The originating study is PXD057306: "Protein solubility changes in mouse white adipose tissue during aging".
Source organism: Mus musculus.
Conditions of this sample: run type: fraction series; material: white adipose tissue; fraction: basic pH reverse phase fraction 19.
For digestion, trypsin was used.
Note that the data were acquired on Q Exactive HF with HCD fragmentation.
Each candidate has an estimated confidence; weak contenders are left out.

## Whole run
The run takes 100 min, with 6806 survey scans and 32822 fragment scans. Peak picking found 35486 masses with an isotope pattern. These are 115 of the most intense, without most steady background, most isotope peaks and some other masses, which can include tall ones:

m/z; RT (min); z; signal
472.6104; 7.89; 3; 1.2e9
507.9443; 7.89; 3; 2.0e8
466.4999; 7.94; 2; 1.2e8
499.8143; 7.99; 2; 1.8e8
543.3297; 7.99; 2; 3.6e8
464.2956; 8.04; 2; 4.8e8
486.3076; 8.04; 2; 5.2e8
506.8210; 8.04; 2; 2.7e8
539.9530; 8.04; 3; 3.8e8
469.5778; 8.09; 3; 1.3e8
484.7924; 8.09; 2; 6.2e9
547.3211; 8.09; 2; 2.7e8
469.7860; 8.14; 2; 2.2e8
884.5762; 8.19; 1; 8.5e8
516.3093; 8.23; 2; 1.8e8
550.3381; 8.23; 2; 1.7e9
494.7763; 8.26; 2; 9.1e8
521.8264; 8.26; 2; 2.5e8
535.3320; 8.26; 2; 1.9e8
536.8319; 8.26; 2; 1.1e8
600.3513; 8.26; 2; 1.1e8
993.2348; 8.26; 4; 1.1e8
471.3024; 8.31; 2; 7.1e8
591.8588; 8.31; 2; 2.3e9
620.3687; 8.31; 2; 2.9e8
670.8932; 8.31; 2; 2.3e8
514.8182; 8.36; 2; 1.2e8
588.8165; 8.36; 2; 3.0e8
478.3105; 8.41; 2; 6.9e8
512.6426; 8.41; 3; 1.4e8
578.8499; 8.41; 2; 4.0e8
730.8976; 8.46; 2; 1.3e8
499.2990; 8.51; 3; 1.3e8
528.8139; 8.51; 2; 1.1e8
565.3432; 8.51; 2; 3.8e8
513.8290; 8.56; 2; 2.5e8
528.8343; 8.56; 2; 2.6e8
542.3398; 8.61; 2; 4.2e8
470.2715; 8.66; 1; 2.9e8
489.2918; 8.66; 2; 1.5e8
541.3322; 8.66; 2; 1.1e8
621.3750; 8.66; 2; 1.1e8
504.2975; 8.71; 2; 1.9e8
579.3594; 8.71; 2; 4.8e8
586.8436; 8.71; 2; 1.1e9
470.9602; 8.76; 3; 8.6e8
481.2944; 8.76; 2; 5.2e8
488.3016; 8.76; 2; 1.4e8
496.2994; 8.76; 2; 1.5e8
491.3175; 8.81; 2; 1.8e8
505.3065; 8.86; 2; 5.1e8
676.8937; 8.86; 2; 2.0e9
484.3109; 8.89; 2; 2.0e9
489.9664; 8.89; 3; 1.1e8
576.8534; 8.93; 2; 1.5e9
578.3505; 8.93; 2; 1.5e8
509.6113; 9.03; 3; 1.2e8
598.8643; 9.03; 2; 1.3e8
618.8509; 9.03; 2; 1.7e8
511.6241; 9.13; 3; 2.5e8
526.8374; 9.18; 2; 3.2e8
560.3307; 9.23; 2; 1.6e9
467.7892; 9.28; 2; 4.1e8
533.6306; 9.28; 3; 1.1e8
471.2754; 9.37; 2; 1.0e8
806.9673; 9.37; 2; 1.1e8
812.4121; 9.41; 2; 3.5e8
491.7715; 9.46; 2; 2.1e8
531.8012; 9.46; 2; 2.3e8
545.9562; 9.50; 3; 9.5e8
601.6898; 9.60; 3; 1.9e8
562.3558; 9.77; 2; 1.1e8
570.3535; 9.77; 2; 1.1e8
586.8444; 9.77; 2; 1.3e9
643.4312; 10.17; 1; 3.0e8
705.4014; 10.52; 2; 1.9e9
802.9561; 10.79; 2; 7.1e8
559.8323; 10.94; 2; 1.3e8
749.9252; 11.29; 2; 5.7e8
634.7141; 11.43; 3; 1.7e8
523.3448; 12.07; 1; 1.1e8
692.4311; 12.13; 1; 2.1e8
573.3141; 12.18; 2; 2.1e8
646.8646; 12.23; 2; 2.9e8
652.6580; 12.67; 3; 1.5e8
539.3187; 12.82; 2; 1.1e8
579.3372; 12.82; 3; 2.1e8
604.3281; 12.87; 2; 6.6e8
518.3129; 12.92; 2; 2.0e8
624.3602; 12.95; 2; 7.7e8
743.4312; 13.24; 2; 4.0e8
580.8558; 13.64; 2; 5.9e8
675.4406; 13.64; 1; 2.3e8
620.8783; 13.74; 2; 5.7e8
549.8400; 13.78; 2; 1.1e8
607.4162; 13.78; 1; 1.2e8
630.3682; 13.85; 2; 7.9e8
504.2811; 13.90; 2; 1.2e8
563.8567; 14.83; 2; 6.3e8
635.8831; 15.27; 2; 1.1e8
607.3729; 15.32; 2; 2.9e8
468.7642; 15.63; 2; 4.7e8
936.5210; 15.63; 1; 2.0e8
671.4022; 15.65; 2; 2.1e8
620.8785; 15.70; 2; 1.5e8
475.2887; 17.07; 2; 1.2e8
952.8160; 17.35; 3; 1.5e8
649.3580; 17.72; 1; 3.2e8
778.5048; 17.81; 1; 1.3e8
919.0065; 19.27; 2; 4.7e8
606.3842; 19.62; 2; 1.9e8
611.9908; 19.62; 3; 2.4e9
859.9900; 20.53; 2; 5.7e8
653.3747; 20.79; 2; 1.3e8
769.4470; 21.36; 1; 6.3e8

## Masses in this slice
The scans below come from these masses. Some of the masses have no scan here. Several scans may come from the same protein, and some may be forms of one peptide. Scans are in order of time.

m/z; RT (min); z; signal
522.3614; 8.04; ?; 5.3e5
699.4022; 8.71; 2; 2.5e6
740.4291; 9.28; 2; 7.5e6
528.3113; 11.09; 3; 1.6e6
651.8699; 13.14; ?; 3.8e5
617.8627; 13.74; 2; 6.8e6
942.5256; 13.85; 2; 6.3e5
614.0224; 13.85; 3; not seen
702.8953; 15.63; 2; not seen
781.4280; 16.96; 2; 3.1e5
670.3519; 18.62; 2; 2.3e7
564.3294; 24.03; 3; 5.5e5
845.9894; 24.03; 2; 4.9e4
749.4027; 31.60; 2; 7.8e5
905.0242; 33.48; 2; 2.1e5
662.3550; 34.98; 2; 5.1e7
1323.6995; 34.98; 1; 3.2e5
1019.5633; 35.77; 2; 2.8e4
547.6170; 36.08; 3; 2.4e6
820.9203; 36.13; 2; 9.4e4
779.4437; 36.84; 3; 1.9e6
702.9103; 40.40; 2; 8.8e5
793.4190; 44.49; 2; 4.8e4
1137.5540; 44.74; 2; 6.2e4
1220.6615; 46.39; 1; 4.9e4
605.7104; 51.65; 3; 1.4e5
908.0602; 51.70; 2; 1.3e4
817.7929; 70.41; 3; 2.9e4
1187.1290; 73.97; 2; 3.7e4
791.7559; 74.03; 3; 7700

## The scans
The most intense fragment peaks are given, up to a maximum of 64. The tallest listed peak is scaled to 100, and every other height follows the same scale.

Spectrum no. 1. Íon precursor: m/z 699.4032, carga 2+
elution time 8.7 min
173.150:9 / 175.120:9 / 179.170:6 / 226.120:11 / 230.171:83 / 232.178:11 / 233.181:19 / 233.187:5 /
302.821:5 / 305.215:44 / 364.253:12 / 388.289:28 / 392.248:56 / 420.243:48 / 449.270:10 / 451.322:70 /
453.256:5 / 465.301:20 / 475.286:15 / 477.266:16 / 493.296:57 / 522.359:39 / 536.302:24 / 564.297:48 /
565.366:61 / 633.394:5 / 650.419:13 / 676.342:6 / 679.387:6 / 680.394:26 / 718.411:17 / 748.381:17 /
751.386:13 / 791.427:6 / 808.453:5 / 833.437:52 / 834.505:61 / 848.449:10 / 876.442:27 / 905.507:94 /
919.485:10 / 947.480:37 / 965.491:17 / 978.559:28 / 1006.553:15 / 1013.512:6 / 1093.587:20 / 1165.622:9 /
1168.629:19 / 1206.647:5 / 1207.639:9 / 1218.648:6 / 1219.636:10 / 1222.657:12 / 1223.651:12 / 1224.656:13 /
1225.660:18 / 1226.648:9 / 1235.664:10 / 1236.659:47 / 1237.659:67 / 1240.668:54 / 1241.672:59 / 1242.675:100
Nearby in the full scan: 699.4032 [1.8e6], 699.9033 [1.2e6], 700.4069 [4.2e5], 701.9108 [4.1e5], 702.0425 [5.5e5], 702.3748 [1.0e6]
Explained peaks: 451.322 is y1; 522.359 is y2; 650.419 is y3; 834.505 is y5; 978.559 is y7; 420.243 is b1; 477.266 is b2; 564.297 is b3; 748.381 is b5; 876.442 is b6; 947.480 is b7; 633.394 is y3-17; 392.248 is a1; 449.270 is a2; 536.302 is a3; 848.449 is a6; 919.485 is a7; 305.215 is tag ion
Top candidate: (+304.21)-DGSPSQAK(+304.21)
Confidence in the match: 0.75
Lower-ranked matches: (+304.21)-STPQDNK(+304.21) - 0.10
Different peptides fit this precursor.

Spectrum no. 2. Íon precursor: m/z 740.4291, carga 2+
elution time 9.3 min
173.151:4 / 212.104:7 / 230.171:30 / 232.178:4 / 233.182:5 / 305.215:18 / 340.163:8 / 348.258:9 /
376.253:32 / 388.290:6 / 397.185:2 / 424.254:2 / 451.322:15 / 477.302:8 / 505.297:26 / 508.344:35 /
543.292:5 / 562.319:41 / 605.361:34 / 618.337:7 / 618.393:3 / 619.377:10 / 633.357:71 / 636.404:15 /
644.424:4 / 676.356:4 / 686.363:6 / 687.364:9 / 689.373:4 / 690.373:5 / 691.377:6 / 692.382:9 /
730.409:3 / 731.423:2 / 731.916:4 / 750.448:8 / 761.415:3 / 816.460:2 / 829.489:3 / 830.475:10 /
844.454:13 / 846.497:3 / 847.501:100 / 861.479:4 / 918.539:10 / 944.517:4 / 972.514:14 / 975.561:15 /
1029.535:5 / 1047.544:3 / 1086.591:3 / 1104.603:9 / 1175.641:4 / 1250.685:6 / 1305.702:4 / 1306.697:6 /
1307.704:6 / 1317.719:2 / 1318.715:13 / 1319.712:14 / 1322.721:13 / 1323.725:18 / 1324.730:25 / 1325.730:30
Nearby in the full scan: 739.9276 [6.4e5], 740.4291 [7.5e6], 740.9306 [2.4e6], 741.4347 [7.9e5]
Explained peaks: 451.322 is y1; 508.344 is y2; 636.404 is y3; 750.448 is y4; 847.501 is y5; 424.254 is y5^2+; 918.539 is y6; 975.561 is y7; 1104.603 is y8; 376.253 is b1; 505.297 is b2; 562.319 is b3; 633.357 is b4; 730.409 is b5; 844.454 is b6; 972.514 is b7; 1029.535 is b8; 618.393 is y3-18; 619.377 is y3-17; 830.475 is y5-17; 1086.591 is y8-18; 348.258 is a1; 477.302 is a2; 605.361 is a4; 816.460 is a6; 944.517 is a7; 731.423 is parent-18^2+; 731.916 is parent-17^2+; 212.104 is internal-PN; 340.163 is internal-PNQ; 397.185 is internal-PNQG; 305.215 is tag ion
Top candidate: (+304.21)-AEGAPNQGK(+304.21)
Confidence in the match: 0.99

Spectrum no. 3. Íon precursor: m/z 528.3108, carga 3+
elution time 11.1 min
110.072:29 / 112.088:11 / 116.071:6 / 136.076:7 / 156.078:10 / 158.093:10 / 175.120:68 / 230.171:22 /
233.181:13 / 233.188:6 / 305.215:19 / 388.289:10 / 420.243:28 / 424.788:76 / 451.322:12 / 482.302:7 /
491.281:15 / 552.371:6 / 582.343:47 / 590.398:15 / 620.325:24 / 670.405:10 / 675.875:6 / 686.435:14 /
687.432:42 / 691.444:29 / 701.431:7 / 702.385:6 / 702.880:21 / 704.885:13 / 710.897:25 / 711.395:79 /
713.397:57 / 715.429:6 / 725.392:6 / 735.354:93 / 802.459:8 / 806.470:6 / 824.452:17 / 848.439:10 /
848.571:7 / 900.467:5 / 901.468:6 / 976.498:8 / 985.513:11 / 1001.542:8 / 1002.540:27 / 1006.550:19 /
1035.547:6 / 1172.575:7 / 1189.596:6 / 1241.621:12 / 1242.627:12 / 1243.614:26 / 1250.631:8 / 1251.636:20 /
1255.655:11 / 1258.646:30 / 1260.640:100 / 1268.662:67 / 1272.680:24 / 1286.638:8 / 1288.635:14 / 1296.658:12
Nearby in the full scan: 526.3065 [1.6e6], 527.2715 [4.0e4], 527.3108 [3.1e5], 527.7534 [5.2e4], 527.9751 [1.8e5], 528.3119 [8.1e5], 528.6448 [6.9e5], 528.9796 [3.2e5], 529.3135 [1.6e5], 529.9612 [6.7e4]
Explained peaks: 175.120 is y1; 848.571 is y4; 424.788 is y4^2+; 482.302 is y5^2+; 582.343 is y7^2+; 420.243 is b1; 491.281 is b2; 620.325 is b3; 735.354 is b4; 848.439 is b5; 976.498 is b6; 158.093 is y1-17; 590.398 is y2-17; 112.088 is imm. R-17; 305.215 is tag ion
Top candidate: (+304.21)-DAEDLQK(+304.21)R
Confidence in the match: 0.99

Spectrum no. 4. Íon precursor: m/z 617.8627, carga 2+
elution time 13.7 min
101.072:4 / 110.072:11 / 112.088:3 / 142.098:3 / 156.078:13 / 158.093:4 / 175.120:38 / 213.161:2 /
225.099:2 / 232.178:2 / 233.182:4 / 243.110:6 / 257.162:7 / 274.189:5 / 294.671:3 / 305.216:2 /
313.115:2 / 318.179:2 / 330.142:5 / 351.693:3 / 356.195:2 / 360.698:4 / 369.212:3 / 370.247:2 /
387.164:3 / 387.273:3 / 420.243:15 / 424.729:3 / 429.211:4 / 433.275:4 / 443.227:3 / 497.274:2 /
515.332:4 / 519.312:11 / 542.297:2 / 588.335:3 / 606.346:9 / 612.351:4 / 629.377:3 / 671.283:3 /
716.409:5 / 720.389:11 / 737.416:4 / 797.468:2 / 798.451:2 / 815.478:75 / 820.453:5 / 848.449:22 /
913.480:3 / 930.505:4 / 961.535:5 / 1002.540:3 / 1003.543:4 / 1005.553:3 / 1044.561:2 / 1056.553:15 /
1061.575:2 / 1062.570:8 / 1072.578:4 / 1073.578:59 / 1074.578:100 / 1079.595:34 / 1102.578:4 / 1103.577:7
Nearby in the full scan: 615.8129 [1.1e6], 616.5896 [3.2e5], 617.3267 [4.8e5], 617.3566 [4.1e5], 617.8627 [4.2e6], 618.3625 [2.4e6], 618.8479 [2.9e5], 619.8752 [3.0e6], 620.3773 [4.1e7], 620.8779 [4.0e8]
Explained peaks: 175.120 is y1; 274.189 is y2; 387.273 is y3; 515.332 is y4; 629.377 is y5; 716.409 is y6; 815.478 is y7; 420.243 is b1; 519.312 is b2; 606.346 is b3; 720.389 is b4; 848.449 is b5; 961.535 is b6; 158.093 is y1-17; 257.162 is y2-17; 370.247 is y3-17; 612.351 is y5-17; 797.468 is y7-18; 798.451 is y7-17; 588.335 is b3-18; 820.453 is a5; 330.142 is internal-SNQ; 356.195 is internal-NQI; 429.211 is internal-VSNQ; 443.227 is internal-SNQI; 101.072 is imm. Q; 112.088 is imm. R-17; 305.216 is tag ion
Top candidate: (+304.21)-DVSNQIVR
Confidence in the match: 0.99

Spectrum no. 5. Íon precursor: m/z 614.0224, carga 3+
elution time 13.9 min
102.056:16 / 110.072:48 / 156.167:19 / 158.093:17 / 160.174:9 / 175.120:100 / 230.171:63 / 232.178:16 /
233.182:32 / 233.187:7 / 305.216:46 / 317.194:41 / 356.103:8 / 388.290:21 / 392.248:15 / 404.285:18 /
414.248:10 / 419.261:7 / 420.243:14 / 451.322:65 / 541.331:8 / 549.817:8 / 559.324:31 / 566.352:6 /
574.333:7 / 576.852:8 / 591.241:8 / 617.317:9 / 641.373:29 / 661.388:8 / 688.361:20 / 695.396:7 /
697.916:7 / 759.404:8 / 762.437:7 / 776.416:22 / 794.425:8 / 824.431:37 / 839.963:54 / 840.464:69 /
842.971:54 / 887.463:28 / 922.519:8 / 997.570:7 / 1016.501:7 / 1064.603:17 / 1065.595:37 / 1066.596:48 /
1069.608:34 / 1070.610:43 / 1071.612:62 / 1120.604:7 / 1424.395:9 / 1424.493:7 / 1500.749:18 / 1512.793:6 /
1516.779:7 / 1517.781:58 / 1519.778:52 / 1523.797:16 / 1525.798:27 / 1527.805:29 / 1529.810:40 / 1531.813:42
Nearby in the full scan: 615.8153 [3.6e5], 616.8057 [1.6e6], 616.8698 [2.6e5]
Explained peaks: 175.120 is y1; 317.194 is y3; 559.324 is y5; 688.361 is y6; 759.404 is y7; 887.463 is y8; 1016.501 is y9; 392.248 is b1; 541.331 is b4^2+; 576.852 is b5^2+; 641.373 is b6^2+; 697.916 is b7^2+; 762.437 is b8^2+; 158.093 is y1-17; 102.056 is imm. E; 305.216 is tag ion
Top candidate: (+304.21)-SK(+304.21)EQAELEAAR
Confidence in the match: 0.99

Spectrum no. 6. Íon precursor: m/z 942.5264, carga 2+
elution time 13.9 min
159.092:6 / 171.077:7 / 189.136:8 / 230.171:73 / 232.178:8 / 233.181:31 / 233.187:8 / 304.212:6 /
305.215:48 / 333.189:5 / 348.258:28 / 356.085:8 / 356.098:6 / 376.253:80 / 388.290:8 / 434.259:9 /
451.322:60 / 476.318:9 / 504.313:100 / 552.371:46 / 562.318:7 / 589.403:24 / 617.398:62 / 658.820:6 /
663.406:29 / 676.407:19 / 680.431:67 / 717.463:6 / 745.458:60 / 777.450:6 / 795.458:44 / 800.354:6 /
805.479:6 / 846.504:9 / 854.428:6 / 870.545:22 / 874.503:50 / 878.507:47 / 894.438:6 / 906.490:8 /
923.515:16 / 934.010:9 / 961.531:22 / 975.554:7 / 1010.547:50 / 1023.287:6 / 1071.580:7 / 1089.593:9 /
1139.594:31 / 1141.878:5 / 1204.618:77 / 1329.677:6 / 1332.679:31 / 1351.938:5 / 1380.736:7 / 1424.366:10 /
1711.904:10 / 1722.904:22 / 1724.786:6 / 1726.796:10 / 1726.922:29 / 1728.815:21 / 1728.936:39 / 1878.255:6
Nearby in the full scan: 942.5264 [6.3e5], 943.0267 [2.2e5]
Explained peaks: 451.322 is y1; 552.371 is y2; 680.431 is y3; 795.458 is y4; 923.515 is y5; 1010.547 is y6; 1139.594 is y7; 1380.736 is y9; 376.253 is b1; 504.313 is b2; 617.398 is b3; 745.458 is b4; 874.503 is b5; 961.531 is b6; 1089.593 is b7; 1204.618 is b8; 1332.679 is b9; 663.406 is y3-17; 777.450 is y4-18; 906.490 is y5-17; 1071.580 is b7-18; 348.258 is a1; 476.318 is a2; 589.403 is a3; 717.463 is a4; 846.504 is a5; 934.010 is parent-17^2+; 305.215 is tag ion
Top candidate: (+304.21)-AQLQESQDQTK(+304.21)
Confidence in the match: 0.99

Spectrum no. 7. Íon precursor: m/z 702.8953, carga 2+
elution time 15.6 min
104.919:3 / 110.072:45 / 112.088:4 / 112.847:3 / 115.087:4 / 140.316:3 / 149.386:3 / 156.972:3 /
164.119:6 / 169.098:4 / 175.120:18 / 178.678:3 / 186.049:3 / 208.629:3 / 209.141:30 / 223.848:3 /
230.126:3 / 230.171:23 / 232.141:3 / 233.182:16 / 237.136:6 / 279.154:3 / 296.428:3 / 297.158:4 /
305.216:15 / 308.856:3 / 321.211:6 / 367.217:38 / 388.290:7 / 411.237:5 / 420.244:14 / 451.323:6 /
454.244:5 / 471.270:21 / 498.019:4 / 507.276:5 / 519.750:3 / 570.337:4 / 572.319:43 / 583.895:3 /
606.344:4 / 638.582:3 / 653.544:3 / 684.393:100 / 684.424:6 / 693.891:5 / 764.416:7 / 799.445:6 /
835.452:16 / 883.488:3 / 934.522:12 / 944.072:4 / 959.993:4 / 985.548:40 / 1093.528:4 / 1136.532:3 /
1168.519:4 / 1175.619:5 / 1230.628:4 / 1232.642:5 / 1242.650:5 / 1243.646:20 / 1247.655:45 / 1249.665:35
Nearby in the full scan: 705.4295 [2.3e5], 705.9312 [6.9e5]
Explained peaks: 175.120 is y1; 232.141 is y2; 471.270 is y5; 570.337 is y6; 799.445 is y9; 985.548 is y11; 420.244 is b1; 507.276 is b2; 606.344 is b3; 764.416 is b5; 835.452 is b6; 934.522 is b7; 454.244 is y5-17; 693.891 is parent-18^2+; 297.158 is internal-PAAG; 112.088 is imm. R-17; 305.216 is tag ion
Top candidate: (+304.21)-DSVSAAVPAAGR
Confidence in the match: 0.99

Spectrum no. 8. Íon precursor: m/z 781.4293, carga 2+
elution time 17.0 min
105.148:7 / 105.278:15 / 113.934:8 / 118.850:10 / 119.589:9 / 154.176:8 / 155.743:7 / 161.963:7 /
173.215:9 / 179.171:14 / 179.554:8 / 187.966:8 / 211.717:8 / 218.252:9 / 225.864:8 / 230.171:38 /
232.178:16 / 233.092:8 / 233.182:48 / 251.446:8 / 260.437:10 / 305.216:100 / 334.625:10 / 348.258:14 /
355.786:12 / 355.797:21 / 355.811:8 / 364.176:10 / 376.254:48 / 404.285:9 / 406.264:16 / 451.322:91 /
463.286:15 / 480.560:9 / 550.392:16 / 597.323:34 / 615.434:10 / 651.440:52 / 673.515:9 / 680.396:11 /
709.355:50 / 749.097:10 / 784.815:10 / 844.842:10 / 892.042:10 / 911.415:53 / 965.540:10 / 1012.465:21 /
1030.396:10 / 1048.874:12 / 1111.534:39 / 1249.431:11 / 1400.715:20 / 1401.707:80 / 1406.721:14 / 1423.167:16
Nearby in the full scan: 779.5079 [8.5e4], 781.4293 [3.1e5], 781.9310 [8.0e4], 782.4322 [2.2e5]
Explained peaks: 451.322 is y1; 550.392 is y2; 651.440 is y3; 376.254 is b1; 463.286 is b2; 709.355 is b4; 911.415 is b6; 1012.465 is b7; 1111.534 is b8; 348.258 is a1; 305.216 is tag ion
Top candidate: (+304.21)-ASMDSDTVK(+304.21)
Confidence in the match: 0.99

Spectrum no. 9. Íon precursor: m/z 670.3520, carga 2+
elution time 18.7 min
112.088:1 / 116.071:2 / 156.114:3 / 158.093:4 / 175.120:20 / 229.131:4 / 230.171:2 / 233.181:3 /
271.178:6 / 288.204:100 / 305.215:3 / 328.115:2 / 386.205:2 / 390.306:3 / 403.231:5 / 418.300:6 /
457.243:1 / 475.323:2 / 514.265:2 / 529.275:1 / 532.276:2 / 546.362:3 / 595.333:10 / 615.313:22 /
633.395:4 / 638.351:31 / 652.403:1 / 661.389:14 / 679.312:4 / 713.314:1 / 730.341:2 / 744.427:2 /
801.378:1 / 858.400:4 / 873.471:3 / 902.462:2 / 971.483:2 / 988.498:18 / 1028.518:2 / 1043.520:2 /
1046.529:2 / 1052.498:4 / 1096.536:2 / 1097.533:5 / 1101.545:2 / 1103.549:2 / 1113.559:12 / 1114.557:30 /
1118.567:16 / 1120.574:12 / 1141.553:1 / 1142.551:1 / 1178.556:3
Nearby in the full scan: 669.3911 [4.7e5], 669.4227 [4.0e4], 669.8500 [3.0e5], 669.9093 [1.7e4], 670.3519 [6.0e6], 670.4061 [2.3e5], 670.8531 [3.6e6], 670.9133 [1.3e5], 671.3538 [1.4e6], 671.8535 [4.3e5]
Explained peaks: 175.120 is y1; 288.204 is y2; 403.231 is y3; 532.276 is y4; 679.312 is y5; 418.300 is b1; 475.323 is b2; 546.362 is b3; 661.389 is b4; 1052.498 is b7; 158.093 is y1-17; 271.178 is y2-17; 386.205 is y3-17; 514.265 is y4-18; 615.313 is y5-64; 730.341 is y6-64; 801.378 is y7-64; 858.400 is y8-64; 744.427 is b5-64; 873.471 is b6-64; 988.498 is b7-64; 390.306 is a1; 633.395 is a4; 638.351 is parent-64^2+; 112.088 is imm. R-17; 305.215 is tag ion
Top candidate: (+304.21)-LGADM(+15.99)EDLR
Confidence in the match: 0.99

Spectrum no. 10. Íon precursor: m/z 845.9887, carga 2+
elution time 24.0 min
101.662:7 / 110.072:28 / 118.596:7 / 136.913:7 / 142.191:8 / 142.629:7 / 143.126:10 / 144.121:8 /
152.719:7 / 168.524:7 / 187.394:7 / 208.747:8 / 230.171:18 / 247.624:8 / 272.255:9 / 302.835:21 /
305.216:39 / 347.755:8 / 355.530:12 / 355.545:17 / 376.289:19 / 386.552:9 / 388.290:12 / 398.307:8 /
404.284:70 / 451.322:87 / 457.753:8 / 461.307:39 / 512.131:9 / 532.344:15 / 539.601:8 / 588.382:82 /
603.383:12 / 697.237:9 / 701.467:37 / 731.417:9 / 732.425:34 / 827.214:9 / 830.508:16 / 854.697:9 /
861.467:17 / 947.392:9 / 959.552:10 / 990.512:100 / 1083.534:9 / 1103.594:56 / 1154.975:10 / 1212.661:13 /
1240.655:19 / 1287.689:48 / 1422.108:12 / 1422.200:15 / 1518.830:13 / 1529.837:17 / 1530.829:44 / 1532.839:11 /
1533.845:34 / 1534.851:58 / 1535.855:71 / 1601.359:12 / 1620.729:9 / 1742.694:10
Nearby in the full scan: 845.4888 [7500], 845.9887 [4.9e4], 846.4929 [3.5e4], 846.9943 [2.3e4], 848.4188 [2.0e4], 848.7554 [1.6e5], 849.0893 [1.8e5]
Explained peaks: 451.322 is y1; 588.382 is y2; 701.467 is y3; 830.508 is y4; 959.552 is y5; 1287.689 is y9; 404.284 is b1; 461.307 is b2; 532.344 is b3; 603.383 is b4; 732.425 is b5; 861.467 is b6; 990.512 is b7; 1103.594 is b8; 1240.655 is b9; 1212.661 is y8-18; 376.289 is a1; 110.072 is imm. H; 305.216 is tag ion
Top candidate: (+304.21)-VGAAEEELHK(+304.21)
Confidence in the match: 0.99

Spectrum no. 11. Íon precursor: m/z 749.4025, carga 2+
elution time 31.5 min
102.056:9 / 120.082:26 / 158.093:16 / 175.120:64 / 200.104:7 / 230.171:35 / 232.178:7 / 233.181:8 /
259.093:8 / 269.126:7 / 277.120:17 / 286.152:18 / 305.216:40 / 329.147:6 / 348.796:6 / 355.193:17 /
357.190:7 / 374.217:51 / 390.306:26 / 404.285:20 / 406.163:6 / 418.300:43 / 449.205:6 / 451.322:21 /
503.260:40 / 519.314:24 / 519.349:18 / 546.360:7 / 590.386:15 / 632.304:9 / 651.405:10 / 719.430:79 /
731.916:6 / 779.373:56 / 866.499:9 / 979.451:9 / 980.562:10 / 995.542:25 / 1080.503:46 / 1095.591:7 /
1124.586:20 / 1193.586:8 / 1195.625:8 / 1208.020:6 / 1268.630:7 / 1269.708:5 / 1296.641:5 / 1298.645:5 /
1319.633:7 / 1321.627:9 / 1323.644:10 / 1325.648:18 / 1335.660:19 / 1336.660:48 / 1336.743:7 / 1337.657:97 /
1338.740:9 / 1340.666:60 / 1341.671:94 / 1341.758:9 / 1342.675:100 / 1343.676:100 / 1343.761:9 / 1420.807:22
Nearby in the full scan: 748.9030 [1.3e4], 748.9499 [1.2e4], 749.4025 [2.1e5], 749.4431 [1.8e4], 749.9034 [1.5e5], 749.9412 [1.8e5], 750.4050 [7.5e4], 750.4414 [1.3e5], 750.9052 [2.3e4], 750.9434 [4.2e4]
Explained peaks: 175.120 is y1; 374.217 is y3; 503.260 is y4; 632.304 is y5; 779.373 is y6; 979.451 is y8; 1080.503 is y9; 418.300 is b1; 519.349 is b2; 590.386 is b3; 719.430 is b4; 866.499 is b5; 995.542 is b6; 1124.586 is b7; 1195.625 is b8; 158.093 is y1-17; 286.152 is y2-17; 357.190 is y3-17; 390.306 is a1; 329.147 is internal-EAQ; 406.163 is internal-EFE; 449.205 is internal-TAEF; 102.056 is imm. E; 120.082 is imm. F; 305.216 is tag ion
Top candidate: (+304.21)-LTAEFEEAQR
Confidence in the match: 0.99

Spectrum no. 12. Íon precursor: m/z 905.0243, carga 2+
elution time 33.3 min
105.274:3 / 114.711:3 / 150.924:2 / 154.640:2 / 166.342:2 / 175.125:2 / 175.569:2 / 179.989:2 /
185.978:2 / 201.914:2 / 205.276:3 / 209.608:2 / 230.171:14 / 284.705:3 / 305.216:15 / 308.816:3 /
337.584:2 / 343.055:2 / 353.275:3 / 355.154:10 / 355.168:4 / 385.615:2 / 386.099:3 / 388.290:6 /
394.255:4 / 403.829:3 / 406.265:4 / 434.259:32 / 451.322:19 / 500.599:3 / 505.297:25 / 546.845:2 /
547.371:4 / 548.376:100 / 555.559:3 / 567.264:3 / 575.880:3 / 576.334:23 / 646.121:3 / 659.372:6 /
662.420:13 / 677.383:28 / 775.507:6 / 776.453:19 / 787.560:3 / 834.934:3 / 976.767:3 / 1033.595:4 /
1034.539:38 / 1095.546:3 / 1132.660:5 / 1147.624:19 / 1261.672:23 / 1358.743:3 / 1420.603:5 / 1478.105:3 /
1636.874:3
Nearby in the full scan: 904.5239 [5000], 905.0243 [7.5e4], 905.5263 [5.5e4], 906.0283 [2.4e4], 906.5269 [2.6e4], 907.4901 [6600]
Explained peaks: 451.322 is y1; 548.376 is y2; 662.420 is y3; 775.507 is y4; 1033.595 is y6; 1132.660 is y7; 434.259 is b1; 505.297 is b2; 576.334 is b3; 677.383 is b4; 776.453 is b5; 1034.539 is b7; 1147.624 is b8; 1261.672 is b9; 659.372 is b4-18; 406.265 is a1; 305.216 is tag ion
Top candidate: (+304.21)-EAATVEELNPK(+304.21)
Confidence in the match: 0.99

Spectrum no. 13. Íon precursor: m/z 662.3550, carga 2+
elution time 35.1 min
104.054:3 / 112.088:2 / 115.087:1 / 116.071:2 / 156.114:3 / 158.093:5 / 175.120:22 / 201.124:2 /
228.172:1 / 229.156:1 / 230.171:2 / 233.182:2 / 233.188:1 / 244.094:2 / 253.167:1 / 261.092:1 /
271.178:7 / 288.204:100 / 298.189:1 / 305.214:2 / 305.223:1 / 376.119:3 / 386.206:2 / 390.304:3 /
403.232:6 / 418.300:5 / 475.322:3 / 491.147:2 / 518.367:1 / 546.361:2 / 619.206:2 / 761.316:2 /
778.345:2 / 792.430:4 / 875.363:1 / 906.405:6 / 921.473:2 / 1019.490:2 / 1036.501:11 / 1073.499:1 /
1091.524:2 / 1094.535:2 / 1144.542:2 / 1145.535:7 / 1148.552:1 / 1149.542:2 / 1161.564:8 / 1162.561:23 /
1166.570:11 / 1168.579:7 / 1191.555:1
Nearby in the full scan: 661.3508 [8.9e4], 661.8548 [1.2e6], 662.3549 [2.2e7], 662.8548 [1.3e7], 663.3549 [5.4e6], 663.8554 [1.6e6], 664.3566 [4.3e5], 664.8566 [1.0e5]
Relative to scan 9, this peptide measures about 15.99 Da lighter. The peaks in common include that scan's b1, b2, b3, y1, y2 and y3. Shifted by that mass: scan 9's b7 to 1036.501.
Explained peaks: 175.120 is y1; 288.204 is y2; 403.232 is y3; 778.345 is y6; 906.405 is y8; 418.300 is b1; 475.322 is b2; 546.361 is b3; 792.430 is b5; 921.473 is b6; 1036.501 is b7; 158.093 is y1-17; 271.178 is y2-17; 386.206 is y3-17; 761.316 is y6-17; 390.304 is a1; 518.367 is a3; 244.094 is internal-GAD; 261.092 is internal-ME; 376.119 is internal-DME; 491.147 is internal-DMED; 104.054 is imm. M; 112.088 is imm. R-17; 305.214 is tag ion
Top candidate: (+304.21)-LGADMEDLR
Confidence in the match: 0.99

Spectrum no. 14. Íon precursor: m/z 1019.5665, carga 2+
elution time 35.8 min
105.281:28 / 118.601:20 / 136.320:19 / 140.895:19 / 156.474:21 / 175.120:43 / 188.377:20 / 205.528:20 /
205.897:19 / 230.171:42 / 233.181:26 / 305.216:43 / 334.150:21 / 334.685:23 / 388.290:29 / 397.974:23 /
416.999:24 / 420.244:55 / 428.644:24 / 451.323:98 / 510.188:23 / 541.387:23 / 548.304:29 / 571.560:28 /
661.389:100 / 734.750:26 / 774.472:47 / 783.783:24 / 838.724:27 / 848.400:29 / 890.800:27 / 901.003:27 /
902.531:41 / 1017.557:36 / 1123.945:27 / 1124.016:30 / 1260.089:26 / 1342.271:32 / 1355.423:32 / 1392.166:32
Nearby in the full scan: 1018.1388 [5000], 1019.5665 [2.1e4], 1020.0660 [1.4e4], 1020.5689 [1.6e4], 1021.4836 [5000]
Explained peaks: 451.323 is y1; 420.244 is b1; 548.304 is b2; 661.389 is b3; 774.472 is b4; 902.531 is b5; 1017.557 is b6; 305.216 is tag ion
Top candidate: (+304.21)-DQLIQDAAAENNK(+304.21)
Confidence in the match: 0.99

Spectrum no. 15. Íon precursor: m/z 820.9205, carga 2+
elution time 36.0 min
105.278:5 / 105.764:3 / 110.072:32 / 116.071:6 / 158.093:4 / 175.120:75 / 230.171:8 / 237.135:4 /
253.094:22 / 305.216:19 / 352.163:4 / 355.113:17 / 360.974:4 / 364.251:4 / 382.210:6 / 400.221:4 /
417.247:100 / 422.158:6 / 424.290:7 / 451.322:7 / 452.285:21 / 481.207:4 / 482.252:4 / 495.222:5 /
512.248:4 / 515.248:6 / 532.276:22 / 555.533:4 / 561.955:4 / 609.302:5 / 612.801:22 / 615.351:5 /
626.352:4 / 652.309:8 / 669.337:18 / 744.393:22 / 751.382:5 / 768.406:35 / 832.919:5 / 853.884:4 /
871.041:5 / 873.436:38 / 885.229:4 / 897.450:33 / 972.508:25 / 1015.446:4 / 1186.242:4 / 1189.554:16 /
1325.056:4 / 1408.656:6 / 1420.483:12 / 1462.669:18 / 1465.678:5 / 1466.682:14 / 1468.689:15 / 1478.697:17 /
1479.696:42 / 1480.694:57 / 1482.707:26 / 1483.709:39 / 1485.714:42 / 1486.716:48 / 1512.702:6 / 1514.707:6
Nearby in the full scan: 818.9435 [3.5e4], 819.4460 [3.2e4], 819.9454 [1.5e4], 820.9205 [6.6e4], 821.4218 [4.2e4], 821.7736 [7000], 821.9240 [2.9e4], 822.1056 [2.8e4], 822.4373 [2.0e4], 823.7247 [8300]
Explained peaks: 175.120 is y1; 417.247 is y3; 532.276 is y4; 669.337 is y5; 768.406 is y6; 897.450 is y7; 1189.554 is y9; 452.285 is b1; 615.351 is b2; 744.393 is b3; 873.436 is b4; 972.508 is b5; 612.801 is b7^2+; 158.093 is y1-17; 400.221 is y3-17; 515.248 is y4-17; 652.309 is y5-17; 751.382 is y6-17; 424.290 is a1; 237.135 is internal-VH; 253.094 is internal-HD; 352.163 is internal-VHD; 422.158 is internal-YEE; 481.207 is internal-EVHD; 495.222 is internal-EEVH; 110.072 is imm. H; 305.216 is tag ion
Top candidate: (+304.21)-FYEEVHDLER
Confidence in the match: 0.99

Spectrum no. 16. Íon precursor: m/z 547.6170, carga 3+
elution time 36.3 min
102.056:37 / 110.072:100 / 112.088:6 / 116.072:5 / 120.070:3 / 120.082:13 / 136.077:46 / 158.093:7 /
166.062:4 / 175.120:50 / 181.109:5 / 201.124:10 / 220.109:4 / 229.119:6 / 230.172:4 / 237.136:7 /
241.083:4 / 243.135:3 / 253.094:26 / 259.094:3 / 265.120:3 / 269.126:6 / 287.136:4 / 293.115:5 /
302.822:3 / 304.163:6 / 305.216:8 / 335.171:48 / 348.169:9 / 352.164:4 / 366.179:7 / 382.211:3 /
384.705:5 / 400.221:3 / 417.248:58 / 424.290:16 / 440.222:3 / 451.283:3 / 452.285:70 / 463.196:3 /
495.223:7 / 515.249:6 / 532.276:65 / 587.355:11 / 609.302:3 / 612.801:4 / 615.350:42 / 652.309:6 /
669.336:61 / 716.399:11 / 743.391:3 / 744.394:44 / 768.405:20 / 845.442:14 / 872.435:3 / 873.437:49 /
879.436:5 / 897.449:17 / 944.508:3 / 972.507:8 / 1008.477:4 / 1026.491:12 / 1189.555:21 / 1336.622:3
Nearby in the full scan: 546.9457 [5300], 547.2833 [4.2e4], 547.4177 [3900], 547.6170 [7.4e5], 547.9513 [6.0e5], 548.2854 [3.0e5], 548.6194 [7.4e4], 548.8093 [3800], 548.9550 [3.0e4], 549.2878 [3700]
The same neutral mass as scan 15, at another charge and at about the same time. Shared peaks include scan 15's b7^2+, y1, y3, y4, y5, y6, y7 and y9.
Explained peaks: 175.120 is y1; 304.163 is y2; 417.248 is y3; 532.276 is y4; 669.336 is y5; 335.171 is y5^2+; 768.405 is y6; 384.705 is y6^2+; 897.449 is y7; 1026.491 is y8; 1189.555 is y9; 452.285 is b1; 615.350 is b2; 744.394 is b3; 873.437 is b4; 972.507 is b5; 612.801 is b7^2+; 158.093 is y1-17; 287.136 is y2-17; 400.221 is y3-17; 515.249 is y4-17; 652.309 is y5-17; 879.436 is y7-18; 440.222 is y7-18^2+; 1008.477 is y8-18; 424.290 is a1; 587.355 is a2; 716.399 is a3; 845.442 is a4; 944.508 is a5; 201.124 is internal-EV-28; 229.119 is internal-EV; 237.136 is internal-VH; 241.083 is internal-EE-18; 243.135 is internal-LE; 253.094 is internal-HD; 259.094 is internal-EE; 265.120 is internal-YE-28; 293.115 is internal-YE; 348.169 is internal-EVH-18; 352.164 is internal-VHD; 366.179 is internal-EVH; 495.223 is internal-EEVH; 102.056 is imm. E; 110.072 is imm. H; 112.088 is imm. R-17; 120.082 is imm. F; 136.077 is imm. Y; 305.216 is tag ion
Top candidate: (+304.21)-FYEEVHDLER
Confidence in the match: 0.99

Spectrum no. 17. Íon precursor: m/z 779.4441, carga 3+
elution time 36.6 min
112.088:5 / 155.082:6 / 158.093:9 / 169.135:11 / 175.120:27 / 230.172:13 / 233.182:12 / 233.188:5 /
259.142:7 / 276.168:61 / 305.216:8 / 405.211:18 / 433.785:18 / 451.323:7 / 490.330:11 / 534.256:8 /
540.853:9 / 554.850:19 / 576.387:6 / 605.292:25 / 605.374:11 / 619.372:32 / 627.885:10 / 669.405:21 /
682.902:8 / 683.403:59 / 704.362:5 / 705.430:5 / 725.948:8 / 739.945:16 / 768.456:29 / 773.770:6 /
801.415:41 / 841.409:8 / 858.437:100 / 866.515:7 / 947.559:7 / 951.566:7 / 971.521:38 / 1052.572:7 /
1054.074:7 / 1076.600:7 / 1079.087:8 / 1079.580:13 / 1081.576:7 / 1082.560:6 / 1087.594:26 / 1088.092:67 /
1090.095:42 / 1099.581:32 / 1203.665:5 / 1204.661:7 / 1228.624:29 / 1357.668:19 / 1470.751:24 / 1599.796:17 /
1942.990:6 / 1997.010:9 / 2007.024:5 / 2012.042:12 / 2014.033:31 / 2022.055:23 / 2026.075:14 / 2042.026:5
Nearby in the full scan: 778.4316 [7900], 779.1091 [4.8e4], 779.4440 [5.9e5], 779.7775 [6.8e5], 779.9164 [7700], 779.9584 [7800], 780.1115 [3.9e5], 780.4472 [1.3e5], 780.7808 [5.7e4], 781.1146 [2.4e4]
Explained peaks: 175.120 is y1; 276.168 is y2; 405.211 is y3; 534.256 is y4; 605.292 is y5; 704.362 is y6; 801.415 is y7; 858.437 is y8; 971.521 is y9; 1099.581 is y10; 1228.624 is y11; 1357.668 is y12; 1470.751 is y13; 1599.796 is y14; 433.785 is b2^2+; 490.330 is b3^2+; 554.850 is b4^2+; 619.372 is b5^2+; 683.403 is b6^2+; 739.945 is b7^2+; 768.456 is b8^2+; 866.515 is b10^2+; 158.093 is y1-17; 259.142 is y2-17; 841.409 is y8-17; 1081.576 is y10-18; 1082.560 is y10-17; 773.770 is parent-17^3+; 155.082 is internal-GP; 112.088 is imm. R-17; 305.216 is tag ion
Top candidate: (+304.21)-K(+304.21)ELEEQLGPVAEETR
Confidence in the match: 0.99

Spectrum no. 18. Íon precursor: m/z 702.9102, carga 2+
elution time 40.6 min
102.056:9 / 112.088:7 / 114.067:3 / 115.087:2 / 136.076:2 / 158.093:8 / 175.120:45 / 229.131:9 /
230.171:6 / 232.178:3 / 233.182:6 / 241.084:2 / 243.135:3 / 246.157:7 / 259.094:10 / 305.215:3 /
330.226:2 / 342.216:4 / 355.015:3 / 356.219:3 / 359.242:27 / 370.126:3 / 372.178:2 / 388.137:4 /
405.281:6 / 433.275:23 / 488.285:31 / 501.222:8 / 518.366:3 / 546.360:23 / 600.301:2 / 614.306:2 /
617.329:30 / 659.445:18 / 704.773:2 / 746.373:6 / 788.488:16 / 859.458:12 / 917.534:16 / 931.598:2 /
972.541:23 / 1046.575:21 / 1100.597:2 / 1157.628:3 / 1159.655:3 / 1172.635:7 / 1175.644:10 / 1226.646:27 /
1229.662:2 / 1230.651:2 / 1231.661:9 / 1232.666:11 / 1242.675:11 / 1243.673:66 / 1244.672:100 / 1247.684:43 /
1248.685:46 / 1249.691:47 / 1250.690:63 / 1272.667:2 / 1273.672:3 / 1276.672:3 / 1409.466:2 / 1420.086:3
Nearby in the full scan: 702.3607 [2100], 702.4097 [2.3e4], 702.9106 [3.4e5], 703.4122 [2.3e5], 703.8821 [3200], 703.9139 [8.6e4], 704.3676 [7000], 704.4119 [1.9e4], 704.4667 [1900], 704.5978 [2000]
Explained peaks: 175.120 is y1; 246.157 is y2; 359.242 is y3; 488.285 is y4; 617.329 is y5; 746.373 is y6; 859.458 is y7; 972.541 is y8; 433.275 is b1; 546.360 is b2; 659.445 is b3; 788.488 is b4; 917.534 is b5; 1046.575 is b6; 1159.655 is b7; 158.093 is y1-17; 229.131 is y2-17; 342.216 is y3-17; 600.301 is y5-17; 405.281 is a1; 518.366 is a2; 356.219 is internal-LLE; 370.126 is internal-EEE-18; 372.178 is internal-LEE; 388.137 is internal-EEE; 501.222 is internal-LEEE; 102.056 is imm. E; 112.088 is imm. R-17; 305.215 is tag ion
Top candidate: (+304.21)-QLLEEELAR
Confidence in the match: 0.99

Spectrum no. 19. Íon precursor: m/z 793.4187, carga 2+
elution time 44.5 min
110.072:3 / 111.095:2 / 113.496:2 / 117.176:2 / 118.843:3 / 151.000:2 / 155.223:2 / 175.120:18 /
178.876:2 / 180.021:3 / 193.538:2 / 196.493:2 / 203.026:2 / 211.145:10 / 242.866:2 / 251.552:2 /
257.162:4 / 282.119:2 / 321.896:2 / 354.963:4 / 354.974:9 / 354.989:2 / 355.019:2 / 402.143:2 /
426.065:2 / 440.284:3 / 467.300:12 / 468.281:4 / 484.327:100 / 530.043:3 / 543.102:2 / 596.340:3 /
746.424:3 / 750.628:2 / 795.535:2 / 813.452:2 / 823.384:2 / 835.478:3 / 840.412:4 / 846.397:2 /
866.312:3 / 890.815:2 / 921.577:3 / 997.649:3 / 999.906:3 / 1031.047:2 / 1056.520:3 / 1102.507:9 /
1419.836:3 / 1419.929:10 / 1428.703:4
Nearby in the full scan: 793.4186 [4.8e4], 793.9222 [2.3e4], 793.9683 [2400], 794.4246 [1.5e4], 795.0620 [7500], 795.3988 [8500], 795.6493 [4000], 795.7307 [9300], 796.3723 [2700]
Explained peaks: 175.120 is y1; 484.327 is y4; 746.424 is y6; 468.281 is b1; 596.340 is b2; 840.412 is b4; 1102.507 is b6; 257.162 is y2-17; 467.300 is y4-17; 823.384 is b4-17; 440.284 is a1; 211.145 is internal-PL
Top candidate: (+304.21)-YQEDFDPLVR
Confidence in the match: 0.98

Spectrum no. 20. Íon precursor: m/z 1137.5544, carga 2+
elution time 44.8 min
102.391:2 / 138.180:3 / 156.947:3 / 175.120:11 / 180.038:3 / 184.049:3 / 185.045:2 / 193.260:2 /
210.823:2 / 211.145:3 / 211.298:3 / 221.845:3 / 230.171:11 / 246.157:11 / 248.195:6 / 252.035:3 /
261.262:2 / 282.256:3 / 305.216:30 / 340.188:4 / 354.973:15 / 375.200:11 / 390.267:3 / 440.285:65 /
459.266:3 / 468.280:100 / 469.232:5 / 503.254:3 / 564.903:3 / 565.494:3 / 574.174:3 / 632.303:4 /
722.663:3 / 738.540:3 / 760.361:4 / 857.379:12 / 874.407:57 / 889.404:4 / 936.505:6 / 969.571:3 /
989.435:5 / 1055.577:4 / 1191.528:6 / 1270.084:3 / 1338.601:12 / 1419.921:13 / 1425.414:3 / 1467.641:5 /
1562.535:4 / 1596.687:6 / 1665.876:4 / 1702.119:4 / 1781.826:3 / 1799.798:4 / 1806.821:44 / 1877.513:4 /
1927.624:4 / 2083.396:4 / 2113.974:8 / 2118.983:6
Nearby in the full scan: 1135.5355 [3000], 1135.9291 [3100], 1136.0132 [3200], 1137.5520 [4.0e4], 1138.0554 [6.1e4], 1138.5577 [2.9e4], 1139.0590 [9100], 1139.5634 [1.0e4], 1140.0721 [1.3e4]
Explained peaks: 175.120 is y1; 246.157 is y2; 375.200 is y3; 632.303 is y5; 760.361 is y6; 874.407 is y7; 989.435 is y8; 1191.528 is y10; 1338.601 is y11; 1467.641 is y12; 1596.687 is y13; 1806.821 is y15; 468.280 is b1; 936.505 is b5; 857.379 is y7-17; 440.285 is a1; 211.145 is internal-PL; 340.188 is internal-PLE; 469.232 is internal-PLEE; 305.216 is tag ion
Top candidate: (+304.21)-YPLEEFTTDNQQEEAR
Confidence in the match: 0.99

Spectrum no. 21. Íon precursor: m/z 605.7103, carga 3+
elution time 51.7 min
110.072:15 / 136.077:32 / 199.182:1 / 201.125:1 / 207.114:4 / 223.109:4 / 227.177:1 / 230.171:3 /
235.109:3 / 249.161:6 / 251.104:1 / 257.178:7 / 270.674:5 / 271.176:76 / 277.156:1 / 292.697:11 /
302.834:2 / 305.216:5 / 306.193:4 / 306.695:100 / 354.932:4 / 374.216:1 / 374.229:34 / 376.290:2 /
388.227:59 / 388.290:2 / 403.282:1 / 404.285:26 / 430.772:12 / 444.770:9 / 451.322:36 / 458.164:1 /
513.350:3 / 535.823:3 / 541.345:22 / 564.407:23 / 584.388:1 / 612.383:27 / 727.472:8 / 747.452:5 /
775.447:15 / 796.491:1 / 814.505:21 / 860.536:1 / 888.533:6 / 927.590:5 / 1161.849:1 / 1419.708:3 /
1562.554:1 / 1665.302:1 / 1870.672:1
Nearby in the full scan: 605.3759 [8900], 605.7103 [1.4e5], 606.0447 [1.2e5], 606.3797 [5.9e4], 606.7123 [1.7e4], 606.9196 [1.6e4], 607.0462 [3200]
Explained peaks: 451.322 is y1; 564.407 is y2; 727.472 is y3; 814.505 is y4; 927.590 is y5; 404.285 is b1; 541.345 is b2; 271.176 is b2^2+; 612.383 is b3; 306.695 is b3^2+; 775.447 is b4; 388.227 is b4^2+; 888.533 is b5; 444.770 is b5^2+; 796.491 is y4-18; 535.823 is b7-18^2+; 376.290 is a1; 513.350 is a2; 584.388 is a3; 747.452 is a4; 860.536 is a5; 199.182 is internal-II-28; 201.125 is internal-IS; 207.114 is internal-AY-28; 223.109 is internal-SY-28; 227.177 is internal-II; 235.109 is internal-AY; 249.161 is internal-YI-28; 251.104 is internal-SY; 277.156 is internal-YI; 110.072 is imm. H; 136.077 is imm. Y; 305.216 is tag ion
Top candidate: (+304.21)-VHAYIISYLK(+304.21)
Confidence in the match: 0.99

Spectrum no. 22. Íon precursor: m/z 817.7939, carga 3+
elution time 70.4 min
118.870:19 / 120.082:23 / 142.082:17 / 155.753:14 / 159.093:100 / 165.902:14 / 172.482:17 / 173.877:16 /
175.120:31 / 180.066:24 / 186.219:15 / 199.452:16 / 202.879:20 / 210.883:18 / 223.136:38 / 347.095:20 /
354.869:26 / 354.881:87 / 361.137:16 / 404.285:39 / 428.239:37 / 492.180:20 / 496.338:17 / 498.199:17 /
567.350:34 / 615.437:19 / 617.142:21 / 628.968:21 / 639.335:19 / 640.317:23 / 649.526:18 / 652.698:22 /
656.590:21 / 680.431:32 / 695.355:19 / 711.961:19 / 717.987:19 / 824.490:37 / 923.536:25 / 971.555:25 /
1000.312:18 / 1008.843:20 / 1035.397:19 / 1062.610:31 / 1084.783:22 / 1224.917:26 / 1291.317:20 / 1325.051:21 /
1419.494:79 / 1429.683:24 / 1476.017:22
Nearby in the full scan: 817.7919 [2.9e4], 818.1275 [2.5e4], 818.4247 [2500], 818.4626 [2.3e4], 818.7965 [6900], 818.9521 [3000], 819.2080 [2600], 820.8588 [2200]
Explained peaks: 175.120 is y1; 223.136 is y3^2+; 404.285 is b1; 567.350 is b2; 680.431 is b3; 824.490 is b5; 971.555 is b6; 428.239 is y3-17; 639.335 is y5-18; 640.317 is y5-17; 1062.610 is y9-17; 120.082 is imm. F; 159.093 is imm. W
Top candidate: (+304.21)-VYIGSFWSQPLLVPDNRR
Confidence in the match: 0.90

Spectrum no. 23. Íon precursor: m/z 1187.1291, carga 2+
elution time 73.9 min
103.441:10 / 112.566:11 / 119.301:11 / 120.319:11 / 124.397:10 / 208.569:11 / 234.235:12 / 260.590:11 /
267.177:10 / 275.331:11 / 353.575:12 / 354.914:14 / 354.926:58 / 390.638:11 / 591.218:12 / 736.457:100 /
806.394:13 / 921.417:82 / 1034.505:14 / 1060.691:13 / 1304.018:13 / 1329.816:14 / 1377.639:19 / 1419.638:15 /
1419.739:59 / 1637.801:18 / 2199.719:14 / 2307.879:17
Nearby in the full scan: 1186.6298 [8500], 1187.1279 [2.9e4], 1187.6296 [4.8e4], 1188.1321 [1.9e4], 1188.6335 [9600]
Explained peaks: 736.457 is y4; 806.394 is b4; 921.417 is b5; 1034.505 is b6; 1377.639 is b9; 1637.801 is b11
Top candidate: (+304.21)-NEEEDIVEDLFPTSK(+304.21)
Confidence in the match: 0.90

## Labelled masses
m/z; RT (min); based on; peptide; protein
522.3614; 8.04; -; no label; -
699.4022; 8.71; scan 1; (+304.21)-DGSPSQAK(+304.21) (uncertain); Rrbp1, if the peptide is right
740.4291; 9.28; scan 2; (+304.21)-AEGAPNQGK(+304.21); Rrbp1
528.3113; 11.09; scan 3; (+304.21)-DAEDLQK(+304.21)R; Apoe
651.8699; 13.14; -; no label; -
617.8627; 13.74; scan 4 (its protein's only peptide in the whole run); (+304.21)-DVSNQIVR; Epx (rests on one peptide)
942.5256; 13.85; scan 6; (+304.21)-AQLQESQDQTK(+304.21); Golgb1
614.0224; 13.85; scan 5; (+304.21)-SK(+304.21)EQAELEAAR; Plec
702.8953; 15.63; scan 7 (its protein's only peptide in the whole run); (+304.21)-DSVSAAVPAAGR; Arhgap17 (rests on one peptide)
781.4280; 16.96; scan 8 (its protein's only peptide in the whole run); (+304.21)-ASMDSDTVK(+304.21); Tsc22d4 (rests on one peptide)
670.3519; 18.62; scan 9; (+304.21)-LGADM(+15.99)EDLR; Apoe
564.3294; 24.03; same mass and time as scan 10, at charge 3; (+304.21)-VGAAEEELHK(+304.21); Rrbp1
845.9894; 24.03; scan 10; (+304.21)-VGAAEEELHK(+304.21); Rrbp1
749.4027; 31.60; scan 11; (+304.21)-LTAEFEEAQR; Rrbp1
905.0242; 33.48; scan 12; (+304.21)-EAATVEELNPK(+304.21); Nap1l4
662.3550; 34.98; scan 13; (+304.21)-LGADMEDLR; Apoe
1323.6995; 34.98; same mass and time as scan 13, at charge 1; (+304.21)-LGADMEDLR; Apoe
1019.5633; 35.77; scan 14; (+304.21)-DQLIQDAAAENNK(+304.21); Golgb1
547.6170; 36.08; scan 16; (+304.21)-FYEEVHDLER; Nap1l4 (or a close relative)
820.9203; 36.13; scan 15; (+304.21)-FYEEVHDLER; Nap1l4 (or a close relative)
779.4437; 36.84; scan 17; (+304.21)-K(+304.21)ELEEQLGPVAEETR; Apoe
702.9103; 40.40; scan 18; (+304.21)-QLLEEELAR; Plec
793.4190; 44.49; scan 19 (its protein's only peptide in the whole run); (+304.21)-YQEDFDPLVR; Qtrt2 (rests on one peptide)
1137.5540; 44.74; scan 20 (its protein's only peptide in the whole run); (+304.21)-YPLEEFTTDNQQEEAR; Abat (rests on one peptide)
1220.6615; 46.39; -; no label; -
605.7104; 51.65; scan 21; (+304.21)-VHAYIISYLK(+304.21); Ehd2 (or a close relative)
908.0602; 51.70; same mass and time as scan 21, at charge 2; (+304.21)-VHAYIISYLK(+304.21); Ehd2 (or a close relative)
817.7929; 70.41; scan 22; (+304.21)-VYIGSFWSQPLLVPDNRR; Ehd2
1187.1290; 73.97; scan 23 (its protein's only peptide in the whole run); (+304.21)-NEEEDIVEDLFPTSK(+304.21); Xrcc5 (rests on one peptide)
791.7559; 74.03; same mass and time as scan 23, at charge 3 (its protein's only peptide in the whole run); (+304.21)-NEEEDIVEDLFPTSK(+304.21); Xrcc5 (rests on one peptide)

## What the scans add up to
- Scans 2, 10 and 11: 3 peptides of Ribosome-binding protein 1 (Rrbp1, Q99PL5). These scans cover residues 773-781, 1359-1368 and 1506-1515 of its 1605 residues. Scan 1 may belong here too.
- Scans 3, 9, 13 and 17: 3 peptides of Apolipoprotein E (Apoe, P08226). These scans cover residues 86-100, 114-122 and 161-168 of its 311 residues.
- Scans 5 and 18: 2 peptides of Plectin (Plec, Q9QXS1). These scans cover residues 1875-1883 and 2106-2116 of its 4691 residues.
- Scans 6 and 14: 2 peptides of Golgb1 protein (Golgb1, B2RWW2). These scans cover residues 2483-2495 and 2899-2909 of its 3238 residues.
- Scans 12, 15 and 16: 2 peptides of Nucleosome assembly protein 1-like 4 (Nap1l4, Q78ZA7). These scans cover residues 84-93 and 147-157 of its 375 residues. 1 of the peptides could also come from a close relative.
- Scans 21 and 22: 2 peptides of EH domain-containing protein 2 (Ehd2, Q8BH64). These scans cover residues 252-269 and 306-315 of its 543 residues. 1 of the peptides could also come from a close relative.